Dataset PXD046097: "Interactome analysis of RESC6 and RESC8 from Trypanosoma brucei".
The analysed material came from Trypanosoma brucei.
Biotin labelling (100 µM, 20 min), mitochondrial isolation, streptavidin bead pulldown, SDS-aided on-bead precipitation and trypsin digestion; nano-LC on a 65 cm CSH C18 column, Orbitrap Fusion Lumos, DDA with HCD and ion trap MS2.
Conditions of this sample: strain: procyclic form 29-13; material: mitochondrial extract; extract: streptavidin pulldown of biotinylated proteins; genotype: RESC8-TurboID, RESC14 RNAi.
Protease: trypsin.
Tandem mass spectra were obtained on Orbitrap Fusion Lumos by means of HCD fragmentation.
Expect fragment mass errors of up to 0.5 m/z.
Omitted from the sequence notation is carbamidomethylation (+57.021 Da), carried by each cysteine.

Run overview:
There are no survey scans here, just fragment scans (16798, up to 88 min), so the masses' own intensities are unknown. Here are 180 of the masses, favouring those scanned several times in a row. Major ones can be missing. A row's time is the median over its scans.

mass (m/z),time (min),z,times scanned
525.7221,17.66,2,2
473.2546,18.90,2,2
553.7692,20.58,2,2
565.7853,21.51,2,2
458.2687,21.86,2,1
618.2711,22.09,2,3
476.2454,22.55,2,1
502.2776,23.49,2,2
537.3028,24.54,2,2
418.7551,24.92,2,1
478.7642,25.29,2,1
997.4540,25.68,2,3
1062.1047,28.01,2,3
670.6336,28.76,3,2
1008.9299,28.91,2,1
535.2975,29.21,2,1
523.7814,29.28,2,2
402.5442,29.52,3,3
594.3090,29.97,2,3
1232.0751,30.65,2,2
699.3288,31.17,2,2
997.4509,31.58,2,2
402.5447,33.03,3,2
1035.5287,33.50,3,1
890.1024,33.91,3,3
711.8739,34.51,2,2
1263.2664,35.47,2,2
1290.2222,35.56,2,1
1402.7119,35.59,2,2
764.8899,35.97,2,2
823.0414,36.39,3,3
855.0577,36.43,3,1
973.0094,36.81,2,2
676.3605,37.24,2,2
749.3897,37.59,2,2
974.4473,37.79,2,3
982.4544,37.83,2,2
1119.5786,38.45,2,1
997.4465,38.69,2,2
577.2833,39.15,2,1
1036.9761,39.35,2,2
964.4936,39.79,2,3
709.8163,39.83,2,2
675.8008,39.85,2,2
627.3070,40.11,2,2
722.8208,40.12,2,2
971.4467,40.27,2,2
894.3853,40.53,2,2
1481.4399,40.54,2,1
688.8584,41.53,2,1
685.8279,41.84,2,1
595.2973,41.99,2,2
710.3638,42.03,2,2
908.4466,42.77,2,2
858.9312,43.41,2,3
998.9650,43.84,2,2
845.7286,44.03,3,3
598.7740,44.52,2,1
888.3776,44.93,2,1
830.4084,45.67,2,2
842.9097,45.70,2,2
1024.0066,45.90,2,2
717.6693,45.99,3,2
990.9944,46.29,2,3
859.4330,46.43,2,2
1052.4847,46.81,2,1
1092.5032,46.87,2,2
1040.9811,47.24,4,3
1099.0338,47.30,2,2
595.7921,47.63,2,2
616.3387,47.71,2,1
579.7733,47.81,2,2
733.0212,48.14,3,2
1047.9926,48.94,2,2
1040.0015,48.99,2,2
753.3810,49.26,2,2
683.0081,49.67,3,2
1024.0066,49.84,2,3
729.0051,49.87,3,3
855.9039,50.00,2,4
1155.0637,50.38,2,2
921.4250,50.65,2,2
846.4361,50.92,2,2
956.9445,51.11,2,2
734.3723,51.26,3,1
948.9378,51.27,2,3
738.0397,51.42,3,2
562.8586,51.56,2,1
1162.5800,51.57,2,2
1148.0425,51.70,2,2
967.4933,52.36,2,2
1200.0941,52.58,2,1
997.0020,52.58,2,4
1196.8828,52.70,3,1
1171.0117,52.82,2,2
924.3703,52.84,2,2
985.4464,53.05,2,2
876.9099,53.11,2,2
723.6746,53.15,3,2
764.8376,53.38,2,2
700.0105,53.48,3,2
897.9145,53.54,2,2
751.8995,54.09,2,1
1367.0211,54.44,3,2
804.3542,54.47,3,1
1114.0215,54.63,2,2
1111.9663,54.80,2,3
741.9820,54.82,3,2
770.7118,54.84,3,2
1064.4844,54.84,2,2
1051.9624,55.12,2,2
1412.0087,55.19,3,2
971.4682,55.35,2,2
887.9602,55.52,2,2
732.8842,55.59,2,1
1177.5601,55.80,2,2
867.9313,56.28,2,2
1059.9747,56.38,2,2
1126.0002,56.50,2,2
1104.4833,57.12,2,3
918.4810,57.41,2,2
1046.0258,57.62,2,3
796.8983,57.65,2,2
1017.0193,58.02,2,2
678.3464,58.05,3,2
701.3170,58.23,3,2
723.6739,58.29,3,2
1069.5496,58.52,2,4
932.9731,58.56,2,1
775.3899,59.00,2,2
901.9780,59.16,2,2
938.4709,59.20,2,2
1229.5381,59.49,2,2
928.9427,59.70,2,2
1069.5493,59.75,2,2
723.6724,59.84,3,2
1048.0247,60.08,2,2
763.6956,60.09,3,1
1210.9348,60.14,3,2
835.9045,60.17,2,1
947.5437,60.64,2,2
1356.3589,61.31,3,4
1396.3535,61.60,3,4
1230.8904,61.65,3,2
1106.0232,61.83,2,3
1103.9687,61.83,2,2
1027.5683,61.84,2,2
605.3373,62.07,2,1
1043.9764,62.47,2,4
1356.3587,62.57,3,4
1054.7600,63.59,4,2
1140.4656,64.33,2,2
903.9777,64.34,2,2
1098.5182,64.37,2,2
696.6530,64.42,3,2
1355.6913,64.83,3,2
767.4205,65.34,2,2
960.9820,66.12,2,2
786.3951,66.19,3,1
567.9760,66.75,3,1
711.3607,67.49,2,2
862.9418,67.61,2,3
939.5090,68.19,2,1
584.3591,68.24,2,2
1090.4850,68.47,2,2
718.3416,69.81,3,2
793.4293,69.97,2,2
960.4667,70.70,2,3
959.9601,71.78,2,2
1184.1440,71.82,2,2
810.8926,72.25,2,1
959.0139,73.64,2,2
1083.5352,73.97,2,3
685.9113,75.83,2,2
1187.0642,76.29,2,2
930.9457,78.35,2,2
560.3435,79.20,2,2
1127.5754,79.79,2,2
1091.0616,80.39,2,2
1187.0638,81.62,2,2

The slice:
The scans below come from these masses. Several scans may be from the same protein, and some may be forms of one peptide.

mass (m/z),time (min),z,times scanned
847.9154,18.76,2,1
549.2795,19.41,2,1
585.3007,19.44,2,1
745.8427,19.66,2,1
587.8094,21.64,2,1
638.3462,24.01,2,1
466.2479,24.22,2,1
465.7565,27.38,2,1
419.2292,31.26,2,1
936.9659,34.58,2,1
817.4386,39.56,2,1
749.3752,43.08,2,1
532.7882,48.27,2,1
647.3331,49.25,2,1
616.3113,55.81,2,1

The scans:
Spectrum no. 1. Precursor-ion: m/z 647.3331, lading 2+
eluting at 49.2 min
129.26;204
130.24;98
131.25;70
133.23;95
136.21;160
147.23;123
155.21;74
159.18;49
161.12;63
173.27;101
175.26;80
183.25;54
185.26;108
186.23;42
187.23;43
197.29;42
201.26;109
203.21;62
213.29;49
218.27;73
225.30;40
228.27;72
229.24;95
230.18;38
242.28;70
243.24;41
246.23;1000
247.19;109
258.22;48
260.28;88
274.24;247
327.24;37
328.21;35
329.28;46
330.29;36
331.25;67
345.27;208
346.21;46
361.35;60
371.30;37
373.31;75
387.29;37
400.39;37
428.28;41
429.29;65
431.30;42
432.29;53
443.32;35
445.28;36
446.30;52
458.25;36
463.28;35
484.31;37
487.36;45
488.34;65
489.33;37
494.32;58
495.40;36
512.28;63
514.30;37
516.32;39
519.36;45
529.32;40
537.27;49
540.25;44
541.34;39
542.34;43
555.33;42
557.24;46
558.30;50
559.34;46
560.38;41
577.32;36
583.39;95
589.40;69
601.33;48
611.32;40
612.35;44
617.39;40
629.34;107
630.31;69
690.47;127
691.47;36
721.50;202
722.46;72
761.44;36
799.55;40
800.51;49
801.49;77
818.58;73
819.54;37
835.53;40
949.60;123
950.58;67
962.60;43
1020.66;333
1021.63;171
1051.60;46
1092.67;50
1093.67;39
Matched peaks: 129.26 (y1-H2O), 133.23 (a1), 147.23 (y1), 242.28 (y2-H2O), 246.23 (a2), 260.28 (y2), 274.24 (b2), 327.24 (b3-H2O), 345.27 (b3), 373.31 (y3), 458.25 (b4-H2O), 488.34 (y4), 589.40 (y5), 690.47 (y6), 691.47 (y6 iso1), 800.51 (y7-H2O), 801.49 (y7-NH3), 818.58 (y7), 819.54 (y7 iso1), 949.60 (y8), 950.58 (y8 iso1), 1020.66 (y9), 1021.63 (y9 iso1)
First choice: CIAMQTTDLLK [secure]

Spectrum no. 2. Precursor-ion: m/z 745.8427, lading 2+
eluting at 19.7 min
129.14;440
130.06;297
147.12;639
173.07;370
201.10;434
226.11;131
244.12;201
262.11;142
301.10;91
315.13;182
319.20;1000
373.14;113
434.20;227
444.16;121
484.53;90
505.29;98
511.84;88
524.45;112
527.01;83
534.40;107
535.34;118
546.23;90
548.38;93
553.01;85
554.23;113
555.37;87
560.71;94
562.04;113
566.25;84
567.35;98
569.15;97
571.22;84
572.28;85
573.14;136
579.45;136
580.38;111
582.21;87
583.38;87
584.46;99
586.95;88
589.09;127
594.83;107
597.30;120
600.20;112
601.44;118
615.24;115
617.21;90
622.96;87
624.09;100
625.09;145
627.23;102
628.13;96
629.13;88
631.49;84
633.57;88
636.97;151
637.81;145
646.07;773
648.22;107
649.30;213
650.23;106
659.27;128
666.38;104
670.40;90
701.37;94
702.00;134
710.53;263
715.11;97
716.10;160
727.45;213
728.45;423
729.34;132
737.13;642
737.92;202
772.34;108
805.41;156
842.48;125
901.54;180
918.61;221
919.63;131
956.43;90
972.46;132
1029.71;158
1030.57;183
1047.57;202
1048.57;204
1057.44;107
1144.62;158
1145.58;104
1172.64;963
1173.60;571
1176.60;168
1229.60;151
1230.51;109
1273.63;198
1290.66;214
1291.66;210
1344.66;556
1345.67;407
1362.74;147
Matched peaks: 129.14 (y1-H2O), 147.12 (y1), 173.07 (a2), 201.10 (b2), 262.11 (y2), 315.13 (b3), 319.20 (y3), 434.20 (y4), 444.16 (b4), 524.45 (y9^2), 535.34 (y5), 573.14 (b5), 646.07 (y11^2), 649.30 (y6), 650.23 (y6 iso1), 710.53 (y12^2), 737.13 (prec-H2O^2), 805.41 (y7), 842.48 (b7), 918.61 (y8), 919.63 (y8 iso1), 956.43 (b8), 1047.57 (y9), 1057.44 (b9), 1172.64 (b10), 1173.60 (b10 iso1), 1176.60 (y10), 1229.60 (b11), 1230.51 (b11 iso1), 1273.63 (y11-NH3), 1290.66 (y11), 1291.66 (y11 iso1), 1344.66 (b12), 1345.67 (b12 iso1)
First choice: AENEELRNTDGDK [secure]

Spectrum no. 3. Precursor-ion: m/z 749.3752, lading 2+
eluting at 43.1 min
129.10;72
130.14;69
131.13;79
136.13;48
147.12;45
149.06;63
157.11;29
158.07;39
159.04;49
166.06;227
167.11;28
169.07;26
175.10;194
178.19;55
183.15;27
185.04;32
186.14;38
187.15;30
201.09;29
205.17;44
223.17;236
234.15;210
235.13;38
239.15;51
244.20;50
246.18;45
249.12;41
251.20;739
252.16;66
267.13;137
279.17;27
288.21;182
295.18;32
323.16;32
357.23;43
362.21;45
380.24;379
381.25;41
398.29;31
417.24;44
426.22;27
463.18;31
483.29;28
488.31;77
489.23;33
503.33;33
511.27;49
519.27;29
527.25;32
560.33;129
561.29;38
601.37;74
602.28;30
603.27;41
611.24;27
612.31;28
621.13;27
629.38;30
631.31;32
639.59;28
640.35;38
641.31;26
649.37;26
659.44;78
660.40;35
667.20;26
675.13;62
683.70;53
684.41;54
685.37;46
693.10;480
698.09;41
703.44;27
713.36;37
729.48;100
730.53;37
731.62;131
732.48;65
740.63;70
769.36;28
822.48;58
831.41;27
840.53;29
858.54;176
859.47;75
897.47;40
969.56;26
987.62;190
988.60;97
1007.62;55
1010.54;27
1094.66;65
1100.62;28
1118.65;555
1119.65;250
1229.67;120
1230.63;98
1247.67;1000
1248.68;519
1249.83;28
Matched peaks: 175.10 (y1), 223.17 (a2), 234.15 (b2-NH3), 251.20 (b2), 288.21 (y2), 362.21 (b3-H2O), 380.24 (b3), 381.25 (b3 iso1), 417.24 (y3), 483.29 (a4), 488.31 (y4), 489.23 (y4 iso1), 511.27 (b4), 601.37 (y5), 602.28 (y5 iso1), 612.31 (a5), 640.35 (b5), 693.10 (y11^2), 729.48 (y6), 730.53 (y6 iso1), 769.36 (b6), 840.53 (y7-H2O), 858.54 (y7), 859.47 (y7 iso1), 897.47 (b7), 969.56 (y8-H2O), 987.62 (y8), 988.60 (y8 iso1), 1010.54 (b8), 1100.62 (y9-H2O), 1118.65 (y9), 1119.65 (y9 iso1), 1229.67 (y10-H2O), 1247.67 (y10), 1248.68 (y10 iso1)
First choice: LHEMEEQLAELR [secure]

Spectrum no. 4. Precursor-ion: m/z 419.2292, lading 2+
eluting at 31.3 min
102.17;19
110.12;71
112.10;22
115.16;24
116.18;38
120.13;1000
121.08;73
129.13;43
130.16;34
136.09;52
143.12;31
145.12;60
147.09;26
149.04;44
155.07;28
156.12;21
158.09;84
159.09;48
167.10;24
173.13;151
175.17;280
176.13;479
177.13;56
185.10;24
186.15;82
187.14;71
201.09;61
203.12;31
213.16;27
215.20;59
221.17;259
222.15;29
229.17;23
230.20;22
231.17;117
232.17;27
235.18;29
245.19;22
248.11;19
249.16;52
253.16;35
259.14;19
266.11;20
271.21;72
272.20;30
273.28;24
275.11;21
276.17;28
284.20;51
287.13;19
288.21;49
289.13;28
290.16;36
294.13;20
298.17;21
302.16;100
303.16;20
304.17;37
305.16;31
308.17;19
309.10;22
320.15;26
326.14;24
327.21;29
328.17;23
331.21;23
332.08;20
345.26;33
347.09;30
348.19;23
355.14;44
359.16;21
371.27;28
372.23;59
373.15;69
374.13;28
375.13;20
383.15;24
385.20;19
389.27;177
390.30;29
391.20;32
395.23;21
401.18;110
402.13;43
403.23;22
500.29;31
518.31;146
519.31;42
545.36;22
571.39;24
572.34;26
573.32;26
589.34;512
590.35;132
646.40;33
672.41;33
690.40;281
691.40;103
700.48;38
Matched peaks: 158.09 (y1-NH3), 175.17 (y1), 221.17 (a2), 231.17 (b2-H2O), 249.16 (b2), 271.21 (y2-NH3), 288.21 (y2), 302.16 (b3-H2O), 320.15 (b3), 371.27 (y3-H2O), 389.27 (y3), 390.30 (y3 iso1), 500.29 (y4-H2O), 518.31 (y4), 519.31 (y4 iso1), 572.34 (y5-NH3), 589.34 (y5), 590.35 (y5 iso1), 672.41 (y6-H2O), 690.40 (y6), 691.40 (y6 iso1)
First choice: FTAETLR [secure]

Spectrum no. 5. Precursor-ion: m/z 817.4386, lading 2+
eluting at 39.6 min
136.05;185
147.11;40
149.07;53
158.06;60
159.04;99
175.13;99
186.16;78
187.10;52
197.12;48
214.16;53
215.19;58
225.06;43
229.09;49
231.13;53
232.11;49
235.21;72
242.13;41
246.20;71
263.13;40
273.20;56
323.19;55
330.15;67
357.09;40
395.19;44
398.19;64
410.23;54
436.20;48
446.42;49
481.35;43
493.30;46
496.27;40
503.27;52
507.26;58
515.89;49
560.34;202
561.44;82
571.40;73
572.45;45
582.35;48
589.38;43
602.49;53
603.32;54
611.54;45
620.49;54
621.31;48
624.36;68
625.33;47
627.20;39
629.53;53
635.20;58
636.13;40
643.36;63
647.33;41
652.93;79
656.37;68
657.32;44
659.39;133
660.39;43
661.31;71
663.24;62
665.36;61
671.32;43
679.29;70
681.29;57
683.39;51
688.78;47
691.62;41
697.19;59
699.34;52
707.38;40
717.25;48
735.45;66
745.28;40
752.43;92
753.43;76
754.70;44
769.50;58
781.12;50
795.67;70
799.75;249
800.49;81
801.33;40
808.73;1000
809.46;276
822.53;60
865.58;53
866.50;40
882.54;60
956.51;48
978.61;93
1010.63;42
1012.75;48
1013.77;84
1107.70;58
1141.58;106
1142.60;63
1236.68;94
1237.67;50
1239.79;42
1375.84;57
Matched peaks: 136.05 (imm(Y)), 175.13 (y1), 215.19 (y2-NH3), 242.13 (b2), 395.19 (y3), 496.27 (y4), 624.36 (y5), 656.37 (b5), 735.45 (y6-NH3), 752.43 (y6), 769.50 (b6), 808.73 (prec-H2O^2), 882.54 (b7), 978.61 (y8), 1010.63 (b8), 1107.70 (y9), 1236.68 (y10), 1237.67 (y10 iso1), 1239.79 (b10), 1375.84 (y11-NH3)
First choice: QLREELLQQTYGR [secure]

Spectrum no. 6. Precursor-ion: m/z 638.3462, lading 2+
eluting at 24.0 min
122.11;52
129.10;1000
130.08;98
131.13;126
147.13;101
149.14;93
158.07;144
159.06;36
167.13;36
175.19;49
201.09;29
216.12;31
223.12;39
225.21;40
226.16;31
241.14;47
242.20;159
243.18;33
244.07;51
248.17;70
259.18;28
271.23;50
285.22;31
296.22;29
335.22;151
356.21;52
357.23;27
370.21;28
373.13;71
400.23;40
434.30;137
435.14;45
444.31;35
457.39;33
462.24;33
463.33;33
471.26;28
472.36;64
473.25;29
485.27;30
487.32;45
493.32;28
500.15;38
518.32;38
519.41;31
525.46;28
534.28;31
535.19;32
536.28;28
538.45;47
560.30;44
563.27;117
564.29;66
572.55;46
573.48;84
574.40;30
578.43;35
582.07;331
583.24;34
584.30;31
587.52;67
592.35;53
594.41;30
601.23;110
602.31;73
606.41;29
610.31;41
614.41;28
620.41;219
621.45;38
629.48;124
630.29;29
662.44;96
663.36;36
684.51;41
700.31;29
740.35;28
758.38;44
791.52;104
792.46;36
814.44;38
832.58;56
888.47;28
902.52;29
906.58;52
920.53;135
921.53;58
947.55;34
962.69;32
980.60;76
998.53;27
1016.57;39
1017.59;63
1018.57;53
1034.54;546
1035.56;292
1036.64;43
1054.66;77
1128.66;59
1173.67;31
Matched peaks: 129.10 (y1-H2O), 147.13 (y1), 225.21 (b2-NH3), 242.20 (b2), 248.17 (y2), 335.22 (y3), 356.21 (b3), 434.30 (y4), 435.14 (y4 iso1), 457.39 (a4), 485.27 (b4), 563.27 (y5), 582.07 (y10^2), 614.41 (b5), 629.48 (prec-H2O^2), 662.44 (y6), 663.36 (y6 iso1), 791.52 (y7), 792.46 (y7 iso1), 902.52 (y8-H2O), 920.53 (y8), 921.53 (y8 iso1), 1016.57 (y9-H2O), 1034.54 (y9), 1035.56 (y9 iso1)
First choice: LKNEEVEVSTK [secure]

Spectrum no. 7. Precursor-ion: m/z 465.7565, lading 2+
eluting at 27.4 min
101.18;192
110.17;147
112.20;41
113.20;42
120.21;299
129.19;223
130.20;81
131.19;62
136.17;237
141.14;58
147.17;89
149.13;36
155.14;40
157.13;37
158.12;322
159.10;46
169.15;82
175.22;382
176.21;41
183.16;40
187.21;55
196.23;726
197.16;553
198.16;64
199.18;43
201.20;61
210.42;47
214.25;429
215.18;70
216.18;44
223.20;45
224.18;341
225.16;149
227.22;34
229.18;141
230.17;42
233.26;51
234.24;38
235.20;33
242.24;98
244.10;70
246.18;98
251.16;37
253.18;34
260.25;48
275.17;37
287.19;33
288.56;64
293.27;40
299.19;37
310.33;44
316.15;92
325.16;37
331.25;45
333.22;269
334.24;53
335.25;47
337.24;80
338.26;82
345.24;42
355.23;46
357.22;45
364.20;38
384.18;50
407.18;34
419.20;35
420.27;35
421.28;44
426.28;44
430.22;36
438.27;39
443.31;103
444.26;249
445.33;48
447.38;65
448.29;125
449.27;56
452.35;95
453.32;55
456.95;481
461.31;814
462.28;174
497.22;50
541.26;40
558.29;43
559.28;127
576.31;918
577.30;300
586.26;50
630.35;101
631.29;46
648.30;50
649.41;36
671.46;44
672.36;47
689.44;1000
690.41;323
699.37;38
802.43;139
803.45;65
Matched peaks: 101.18 (a1), 157.13 (y1-H2O), 158.12 (y1-NH3), 175.22 (y1), 214.25 (a2), 224.18 (b2-H2O), 229.18 (y2-NH3), 242.24 (b2), 246.18 (y2), 316.15 (y3-NH3), 333.22 (y3), 337.24 (b3-H2O), 338.26 (b3-NH3), 355.23 (b3), 443.31 (y4-H2O), 444.26 (y4-NH3), 445.33 (y4-NH3 iso1), 452.35 (b4-H2O), 456.95 (prec-H2O^2), 461.31 (y4), 462.28 (y4 iso1), 558.29 (y5-H2O), 559.28 (y5-NH3), 576.31 (y5), 577.30 (y5 iso1), 672.36 (y6-NH3), 689.44 (y6), 690.41 (y6 iso1), 802.43 (y7), 803.45 (y7 iso1)
First choice: QLLDQSAR [secure]

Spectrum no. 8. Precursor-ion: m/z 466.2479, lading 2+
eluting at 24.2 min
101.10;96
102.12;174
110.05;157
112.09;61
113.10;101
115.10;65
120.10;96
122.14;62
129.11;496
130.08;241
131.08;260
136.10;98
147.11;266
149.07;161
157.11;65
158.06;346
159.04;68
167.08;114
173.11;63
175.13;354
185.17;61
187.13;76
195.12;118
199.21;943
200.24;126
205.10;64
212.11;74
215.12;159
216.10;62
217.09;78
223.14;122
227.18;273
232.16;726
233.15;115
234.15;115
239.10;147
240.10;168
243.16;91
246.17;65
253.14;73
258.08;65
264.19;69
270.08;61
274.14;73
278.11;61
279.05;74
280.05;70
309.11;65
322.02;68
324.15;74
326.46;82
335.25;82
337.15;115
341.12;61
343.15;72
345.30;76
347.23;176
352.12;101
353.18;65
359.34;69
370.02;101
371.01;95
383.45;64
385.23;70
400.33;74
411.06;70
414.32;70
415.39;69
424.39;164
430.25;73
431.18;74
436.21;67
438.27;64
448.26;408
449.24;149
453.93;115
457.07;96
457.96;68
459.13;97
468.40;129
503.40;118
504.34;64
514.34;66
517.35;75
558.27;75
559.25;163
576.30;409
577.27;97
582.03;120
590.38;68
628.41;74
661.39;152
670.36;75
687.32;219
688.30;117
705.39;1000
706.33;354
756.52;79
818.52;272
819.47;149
Matched peaks: 157.11 (y1-H2O), 175.13 (y1), 199.21 (a2), 215.12 (y2-NH3), 227.18 (b2), 232.16 (y2), 347.23 (y3), 430.25 (y4-H2O), 431.18 (y4-NH3), 448.26 (y4), 449.24 (y4 iso1), 558.27 (y5-H2O), 559.25 (y5-NH3), 576.30 (y5), 577.27 (y5 iso1), 687.32 (y6-H2O), 705.39 (y6), 706.33 (y6 iso1), 818.52 (y7), 819.47 (y7 iso1)
First choice: LLEQTDGR [secure]

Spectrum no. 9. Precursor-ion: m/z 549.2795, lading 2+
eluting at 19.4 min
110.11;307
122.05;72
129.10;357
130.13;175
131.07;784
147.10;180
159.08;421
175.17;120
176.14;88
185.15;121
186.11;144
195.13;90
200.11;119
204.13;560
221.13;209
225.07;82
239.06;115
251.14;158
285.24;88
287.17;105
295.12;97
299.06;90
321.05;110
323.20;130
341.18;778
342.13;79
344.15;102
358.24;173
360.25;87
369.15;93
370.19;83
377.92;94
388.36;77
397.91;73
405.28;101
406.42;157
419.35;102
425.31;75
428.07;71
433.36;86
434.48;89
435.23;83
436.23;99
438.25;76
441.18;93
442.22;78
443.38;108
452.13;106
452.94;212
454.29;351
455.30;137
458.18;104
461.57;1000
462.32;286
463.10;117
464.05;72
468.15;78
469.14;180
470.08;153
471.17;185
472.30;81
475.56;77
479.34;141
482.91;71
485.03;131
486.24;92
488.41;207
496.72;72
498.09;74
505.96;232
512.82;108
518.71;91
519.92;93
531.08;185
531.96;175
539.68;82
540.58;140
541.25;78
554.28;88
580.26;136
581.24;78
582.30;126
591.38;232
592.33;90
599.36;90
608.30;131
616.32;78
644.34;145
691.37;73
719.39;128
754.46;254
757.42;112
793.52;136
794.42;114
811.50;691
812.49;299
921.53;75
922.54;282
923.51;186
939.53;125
Matched peaks: 110.11 (imm(H)), 129.10 (y1-H2O), 131.07 (a2), 147.10 (y1), 159.08 (b2), 186.11 (y2-H2O), 204.13 (y2), 287.17 (b3), 323.20 (y3-H2O), 341.18 (y3), 344.15 (b4), 436.23 (y4-H2O), 454.29 (y4), 455.30 (y4 iso1), 505.96 (y9^2), 540.58 (prec-H2O^2), 591.38 (y5), 592.33 (y5 iso1), 616.32 (a6), 644.34 (b6), 754.46 (y6), 757.42 (b7), 811.50 (y7), 812.49 (y7 iso1), 921.53 (y8-H2O), 939.53 (y8)
First choice: SAQGYHLHGK [secure]

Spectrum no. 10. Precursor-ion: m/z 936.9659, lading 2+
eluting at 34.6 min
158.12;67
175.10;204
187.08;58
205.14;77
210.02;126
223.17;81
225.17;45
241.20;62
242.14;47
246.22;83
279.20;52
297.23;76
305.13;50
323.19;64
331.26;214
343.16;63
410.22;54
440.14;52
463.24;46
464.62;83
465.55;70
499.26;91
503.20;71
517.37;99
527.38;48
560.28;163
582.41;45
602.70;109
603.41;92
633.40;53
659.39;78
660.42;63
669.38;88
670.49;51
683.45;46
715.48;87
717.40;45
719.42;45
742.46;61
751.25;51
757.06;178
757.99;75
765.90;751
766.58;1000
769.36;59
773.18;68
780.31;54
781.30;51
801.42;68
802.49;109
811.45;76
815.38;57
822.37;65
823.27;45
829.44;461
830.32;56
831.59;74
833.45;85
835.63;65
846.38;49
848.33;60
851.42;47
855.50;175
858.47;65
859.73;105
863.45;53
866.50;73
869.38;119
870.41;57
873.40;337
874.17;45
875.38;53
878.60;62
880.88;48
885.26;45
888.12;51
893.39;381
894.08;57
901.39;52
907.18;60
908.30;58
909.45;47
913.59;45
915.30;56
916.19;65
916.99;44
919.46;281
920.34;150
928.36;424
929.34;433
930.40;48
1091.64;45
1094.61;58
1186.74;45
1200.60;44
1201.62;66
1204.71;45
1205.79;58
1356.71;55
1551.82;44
Matched peaks: 158.12 (y1-NH3), 175.10 (y1), 331.26 (y2), 343.16 (b3), 499.26 (y4-H2O), 517.37 (y4), 602.70 (y10^2), 669.38 (b6), 717.40 (y12^2), 757.06 (y13-H2O^2), 765.90 (y13^2), 851.42 (b8-H2O), 869.38 (b8), 870.41 (b8 iso1), 873.40 (y15^2), 928.36 (prec-H2O^2), 1091.64 (y9), 1094.61 (b10), 1204.71 (y10), 1356.71 (b12)
First choice: KVDPNDLSPQFDADRR [secure]

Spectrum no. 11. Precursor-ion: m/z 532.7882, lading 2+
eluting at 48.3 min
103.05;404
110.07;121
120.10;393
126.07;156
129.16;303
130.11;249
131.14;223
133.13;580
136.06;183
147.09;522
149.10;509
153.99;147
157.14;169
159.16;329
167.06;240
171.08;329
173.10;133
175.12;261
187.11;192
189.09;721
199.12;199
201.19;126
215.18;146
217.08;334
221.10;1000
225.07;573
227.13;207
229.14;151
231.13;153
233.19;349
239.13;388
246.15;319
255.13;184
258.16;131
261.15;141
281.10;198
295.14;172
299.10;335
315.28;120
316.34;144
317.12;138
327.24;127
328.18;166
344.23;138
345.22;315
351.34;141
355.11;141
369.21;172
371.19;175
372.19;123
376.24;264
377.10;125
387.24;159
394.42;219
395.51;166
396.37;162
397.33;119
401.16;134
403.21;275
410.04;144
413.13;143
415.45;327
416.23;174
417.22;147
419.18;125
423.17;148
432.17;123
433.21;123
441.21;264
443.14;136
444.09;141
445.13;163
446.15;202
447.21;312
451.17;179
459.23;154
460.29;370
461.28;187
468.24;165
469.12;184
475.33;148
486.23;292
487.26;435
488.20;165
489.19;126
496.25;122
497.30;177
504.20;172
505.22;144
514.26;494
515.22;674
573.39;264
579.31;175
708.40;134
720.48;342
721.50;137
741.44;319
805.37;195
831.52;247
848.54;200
Matched peaks: 120.10 (imm(F)), 129.16 (y1-H2O), 147.09 (y1), 189.09 (a2), 199.12 (b2-H2O), 217.08 (b2), 229.14 (y2-NH3), 246.15 (y2), 328.18 (b3-NH3 or y3-NH3), 345.22 (y3), 460.29 (y4), 573.39 (y5), 720.48 (y6), 721.50 (y6 iso1), 848.54 (y7)
First choice: SEQFLDVVK [secure]

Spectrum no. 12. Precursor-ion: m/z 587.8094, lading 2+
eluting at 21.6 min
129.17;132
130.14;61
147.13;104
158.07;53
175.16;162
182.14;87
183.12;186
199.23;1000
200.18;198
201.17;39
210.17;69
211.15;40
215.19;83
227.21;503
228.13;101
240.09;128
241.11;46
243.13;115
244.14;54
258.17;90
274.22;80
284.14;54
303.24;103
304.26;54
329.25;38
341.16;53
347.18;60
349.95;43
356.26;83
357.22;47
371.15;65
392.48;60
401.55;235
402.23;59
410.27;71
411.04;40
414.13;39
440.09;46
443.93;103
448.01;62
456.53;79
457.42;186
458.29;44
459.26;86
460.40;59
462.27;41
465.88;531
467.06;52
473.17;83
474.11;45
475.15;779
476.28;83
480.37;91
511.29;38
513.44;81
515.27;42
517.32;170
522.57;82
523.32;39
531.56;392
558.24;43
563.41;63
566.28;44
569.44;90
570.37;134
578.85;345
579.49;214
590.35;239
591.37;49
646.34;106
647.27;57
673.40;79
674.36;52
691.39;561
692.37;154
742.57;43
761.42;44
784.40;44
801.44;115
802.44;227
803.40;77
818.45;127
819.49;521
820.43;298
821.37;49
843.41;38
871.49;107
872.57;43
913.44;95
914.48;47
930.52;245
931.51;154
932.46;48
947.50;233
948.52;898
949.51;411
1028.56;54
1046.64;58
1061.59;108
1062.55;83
Against scan 8, this peptide measures about 243.12 Da heavier. The peaks in common include that scan's b2. Moved by the same mass: scan 8's y3 to 590.35 (y5 here), y4 to 691.39 (y6 here), y5 to 819.49 (y7 here), y6 to 948.52 (y8 here), y7 to 1061.59 (y9 here).
Matched peaks: 129.17 (y1-H2O), 147.13 (y1), 199.23 (a2), 227.21 (b2), 356.26 (b3), 410.27 (y7^2), 457.42 (b8^2 or y4-H2O), 465.88 (y8-H2O^2), 475.15 (y4 or y8^2), 531.56 (y9^2), 578.85 (prec-H2O^2), 590.35 (y5), 591.37 (y5 iso1), 673.40 (y6-H2O), 691.39 (y6), 692.37 (y6 iso1), 801.44 (y7-H2O), 802.44 (y7-NH3), 803.40 (y7-NH3 iso1), 819.49 (y7), 820.43 (y7 iso1), 913.44 (b8), 914.48 (b8 iso1), 948.52 (y8), 949.51 (y8 iso1), 1028.56 (b9), 1061.59 (y9), 1062.55 (y9 iso1)
First choice: LLEQTDGRDK [secure]

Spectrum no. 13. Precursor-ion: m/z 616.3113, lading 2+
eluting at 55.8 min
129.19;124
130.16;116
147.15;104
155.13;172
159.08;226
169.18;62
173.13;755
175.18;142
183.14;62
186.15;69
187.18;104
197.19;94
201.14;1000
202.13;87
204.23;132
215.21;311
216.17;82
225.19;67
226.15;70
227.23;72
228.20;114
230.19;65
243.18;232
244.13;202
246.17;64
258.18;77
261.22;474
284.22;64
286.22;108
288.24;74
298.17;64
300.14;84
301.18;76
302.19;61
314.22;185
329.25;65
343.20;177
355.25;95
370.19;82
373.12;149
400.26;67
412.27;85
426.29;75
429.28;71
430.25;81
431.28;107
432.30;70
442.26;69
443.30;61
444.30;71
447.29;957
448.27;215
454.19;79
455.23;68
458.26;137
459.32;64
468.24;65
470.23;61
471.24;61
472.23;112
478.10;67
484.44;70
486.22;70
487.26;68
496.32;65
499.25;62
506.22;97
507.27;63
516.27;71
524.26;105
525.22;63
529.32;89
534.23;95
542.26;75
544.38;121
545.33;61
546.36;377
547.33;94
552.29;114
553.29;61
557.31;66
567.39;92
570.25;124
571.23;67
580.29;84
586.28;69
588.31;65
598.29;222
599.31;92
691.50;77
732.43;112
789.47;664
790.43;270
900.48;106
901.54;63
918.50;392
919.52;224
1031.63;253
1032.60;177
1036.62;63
Matched peaks: 129.19 (y1-H2O), 147.15 (y1), 159.08 (imm(W)), 173.13 (a2), 183.14 (b2-H2O), 186.15 (y2-H2O), 187.18 (y2-NH3), 201.14 (b2), 204.23 (y2), 243.18 (y3-H2O), 261.22 (y3), 286.22 (a3), 314.22 (b3), 429.28 (y4-H2O), 430.25 (y4-NH3), 443.30 (b4), 447.29 (y4), 448.27 (y4 iso1), 516.27 (y9^2), 529.32 (y5-NH3), 546.36 (y5), 547.33 (y5 iso1), 732.43 (y6), 789.47 (y7), 790.43 (y7 iso1), 900.48 (y8-H2O), 918.50 (y8), 919.52 (y8 iso1), 1031.63 (y9), 1032.60 (y9 iso1)
First choice: AELEGWVWGGK [secure]

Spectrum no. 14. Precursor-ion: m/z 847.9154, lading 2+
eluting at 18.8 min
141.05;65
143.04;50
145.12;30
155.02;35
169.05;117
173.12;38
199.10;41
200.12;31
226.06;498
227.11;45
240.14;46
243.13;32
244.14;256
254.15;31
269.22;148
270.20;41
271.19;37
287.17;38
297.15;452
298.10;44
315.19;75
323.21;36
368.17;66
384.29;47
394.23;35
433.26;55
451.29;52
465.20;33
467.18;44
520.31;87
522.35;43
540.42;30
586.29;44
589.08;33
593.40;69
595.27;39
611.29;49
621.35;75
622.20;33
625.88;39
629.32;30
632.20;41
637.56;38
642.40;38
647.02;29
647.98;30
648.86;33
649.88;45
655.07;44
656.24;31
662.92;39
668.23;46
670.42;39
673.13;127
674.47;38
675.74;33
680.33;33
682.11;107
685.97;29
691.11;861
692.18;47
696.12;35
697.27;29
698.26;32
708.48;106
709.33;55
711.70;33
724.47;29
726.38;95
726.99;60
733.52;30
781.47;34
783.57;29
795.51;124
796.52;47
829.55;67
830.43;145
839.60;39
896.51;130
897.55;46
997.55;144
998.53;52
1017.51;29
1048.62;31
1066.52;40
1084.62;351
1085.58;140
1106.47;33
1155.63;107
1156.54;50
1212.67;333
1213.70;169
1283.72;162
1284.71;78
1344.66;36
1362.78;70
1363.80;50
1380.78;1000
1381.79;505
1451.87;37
Matched peaks: 226.06 (b3-H2O), 244.14 (b3), 287.17 (a4), 297.15 (b4-H2O), 315.19 (b4), 384.29 (a5), 394.23 (b5-H2O), 433.26 (y4), 520.31 (y5), 522.35 (b7-H2O), 540.42 (b7), 593.40 (b8-H2O), 621.35 (y6), 622.20 (y6 iso1), 642.40 (y14^2), 670.42 (a9), 680.33 (b9-H2O), 682.11 (y15-H2O^2), 691.11 (y15^2), 708.48 (y7), 709.33 (y7 iso1), 726.38 (y16^2), 781.47 (b10-H2O), 795.51 (y8), 796.52 (y8 iso1), 896.51 (y9), 897.55 (y9 iso1), 997.55 (y10), 998.53 (y10 iso1), 1066.52 (y11-H2O), 1084.62 (y11), 1085.58 (y11 iso1), 1155.63 (y12), 1156.54 (y12 iso1), 1212.67 (y13), 1213.70 (y13 iso1), 1283.72 (y14), 1284.71 (y14 iso1), 1362.78 (y15-H2O), 1380.78 (y15), 1381.79 (y15 iso1), 1451.87 (y16)
First choice: AATAPAGASTTSSTSSAQK [secure]

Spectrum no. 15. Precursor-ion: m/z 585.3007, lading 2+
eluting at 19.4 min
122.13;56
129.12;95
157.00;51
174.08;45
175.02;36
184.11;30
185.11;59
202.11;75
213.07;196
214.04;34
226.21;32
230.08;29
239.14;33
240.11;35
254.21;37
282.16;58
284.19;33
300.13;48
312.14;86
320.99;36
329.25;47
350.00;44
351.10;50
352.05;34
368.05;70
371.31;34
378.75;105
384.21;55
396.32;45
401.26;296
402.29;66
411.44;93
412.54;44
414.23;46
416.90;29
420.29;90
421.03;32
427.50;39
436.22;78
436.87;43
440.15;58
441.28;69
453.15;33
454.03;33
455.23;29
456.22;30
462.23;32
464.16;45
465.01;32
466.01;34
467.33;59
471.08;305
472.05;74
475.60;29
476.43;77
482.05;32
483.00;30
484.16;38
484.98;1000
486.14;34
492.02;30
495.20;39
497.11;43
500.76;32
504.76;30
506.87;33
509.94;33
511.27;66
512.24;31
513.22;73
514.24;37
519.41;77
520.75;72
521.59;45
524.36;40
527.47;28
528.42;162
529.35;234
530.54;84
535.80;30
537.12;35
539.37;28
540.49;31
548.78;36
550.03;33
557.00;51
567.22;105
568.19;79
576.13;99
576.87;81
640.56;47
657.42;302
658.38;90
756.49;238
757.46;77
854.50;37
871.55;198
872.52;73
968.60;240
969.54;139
Matched peaks: 174.08 (a3), 184.11 (b3-H2O), 202.11 (b3), 378.75 (y6^2), 384.21 (y3-NH3), 401.26 (y3), 402.29 (y3 iso1), 414.23 (b5), 484.98 (y8^2), 513.22 (b6), 528.42 (y9^2), 529.35 (y4), 530.54 (y4 iso1), 576.13 (prec-H2O^2), 657.42 (y5), 658.38 (y5 iso1), 756.49 (y6), 757.46 (y6 iso1), 854.50 (y7-NH3), 871.55 (y7), 872.52 (y7 iso1), 968.60 (y8), 969.54 (y8 iso1)
First choice: GGSPDVQKPRE [secure]

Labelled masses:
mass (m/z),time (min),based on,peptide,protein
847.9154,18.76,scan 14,AATAPAGASTTSSTSSAQK,Tb427.07.7420
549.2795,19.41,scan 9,SAQGYHLHGK,Mitochondrial RNA binding protein 1 (Q386Y3)
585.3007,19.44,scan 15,GGSPDVQKPRE,Methyltransferase type 11 domain-containing protein (Q38D36)
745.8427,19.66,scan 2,AENEELRNTDGDK,Tb07.28B13.760
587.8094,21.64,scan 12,LLEQTDGRDK,"Glycosomal membrane protein, putative (Q383C6)"
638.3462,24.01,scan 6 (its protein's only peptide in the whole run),LKNEEVEVSTK,"DNA repair protein, putative (Q384L8) (rests on one peptide)"
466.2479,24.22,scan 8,LLEQTDGR,"Glycosomal membrane protein, putative (Q383C6)"
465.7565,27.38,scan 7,QLLDQSAR,Tb07.13M20.220
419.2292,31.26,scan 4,FTAETLR,Tb07.13M20.220
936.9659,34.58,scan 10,KVDPNDLSPQFDADRR,Mitochondrial RNA binding protein 1 (Q386Y3)
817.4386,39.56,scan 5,QLREELLQQTYGR,Methyltransferase type 11 domain-containing protein (Q38D36)
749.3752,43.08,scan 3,LHEMEEQLAELR,Tb07.28B13.760
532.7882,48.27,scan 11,SEQFLDVVK,Protein-serine/threonine kinase (Q4GZB8)
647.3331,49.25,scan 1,CIAMQTTDLLK,Tb427.03.1380
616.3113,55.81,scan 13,AELEGWVWGGK,Tb07.8P12.290

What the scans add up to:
- Scans 2 and 3: 2 peptides of Flagellar attachment zone protein 1 conserved domain-containing protein (Tb07.28B13.760, Q57WE8). These scans cover residues 969-981 and 992-1003 of its 4334 residues.
- Scans 4 and 7: 2 peptides of Trichohyalin (Tb07.13M20.220, Q57YC0). These scans cover residues 89-95 and 237-244 of its 608 residues.
- Scans 5 and 15: 2 peptides of Methyltransferase type 11 domain-containing protein (Tb09.211.4740, Q38D36). These scans cover residues 191-203 and 376-386 of its 386 residues.
- Scans 8 and 12: 2 peptides of Glycosomal membrane protein, putative (Tb11.01.3370, Q383C6). These scans cover residues 10-19 of its 218 residues.
- Scans 9 and 10: 2 peptides of Mitochondrial RNA binding protein 1 (Tb11.55.0009, Q386Y3). These scans cover residues 68-83 and 121-130 of its 206 residues.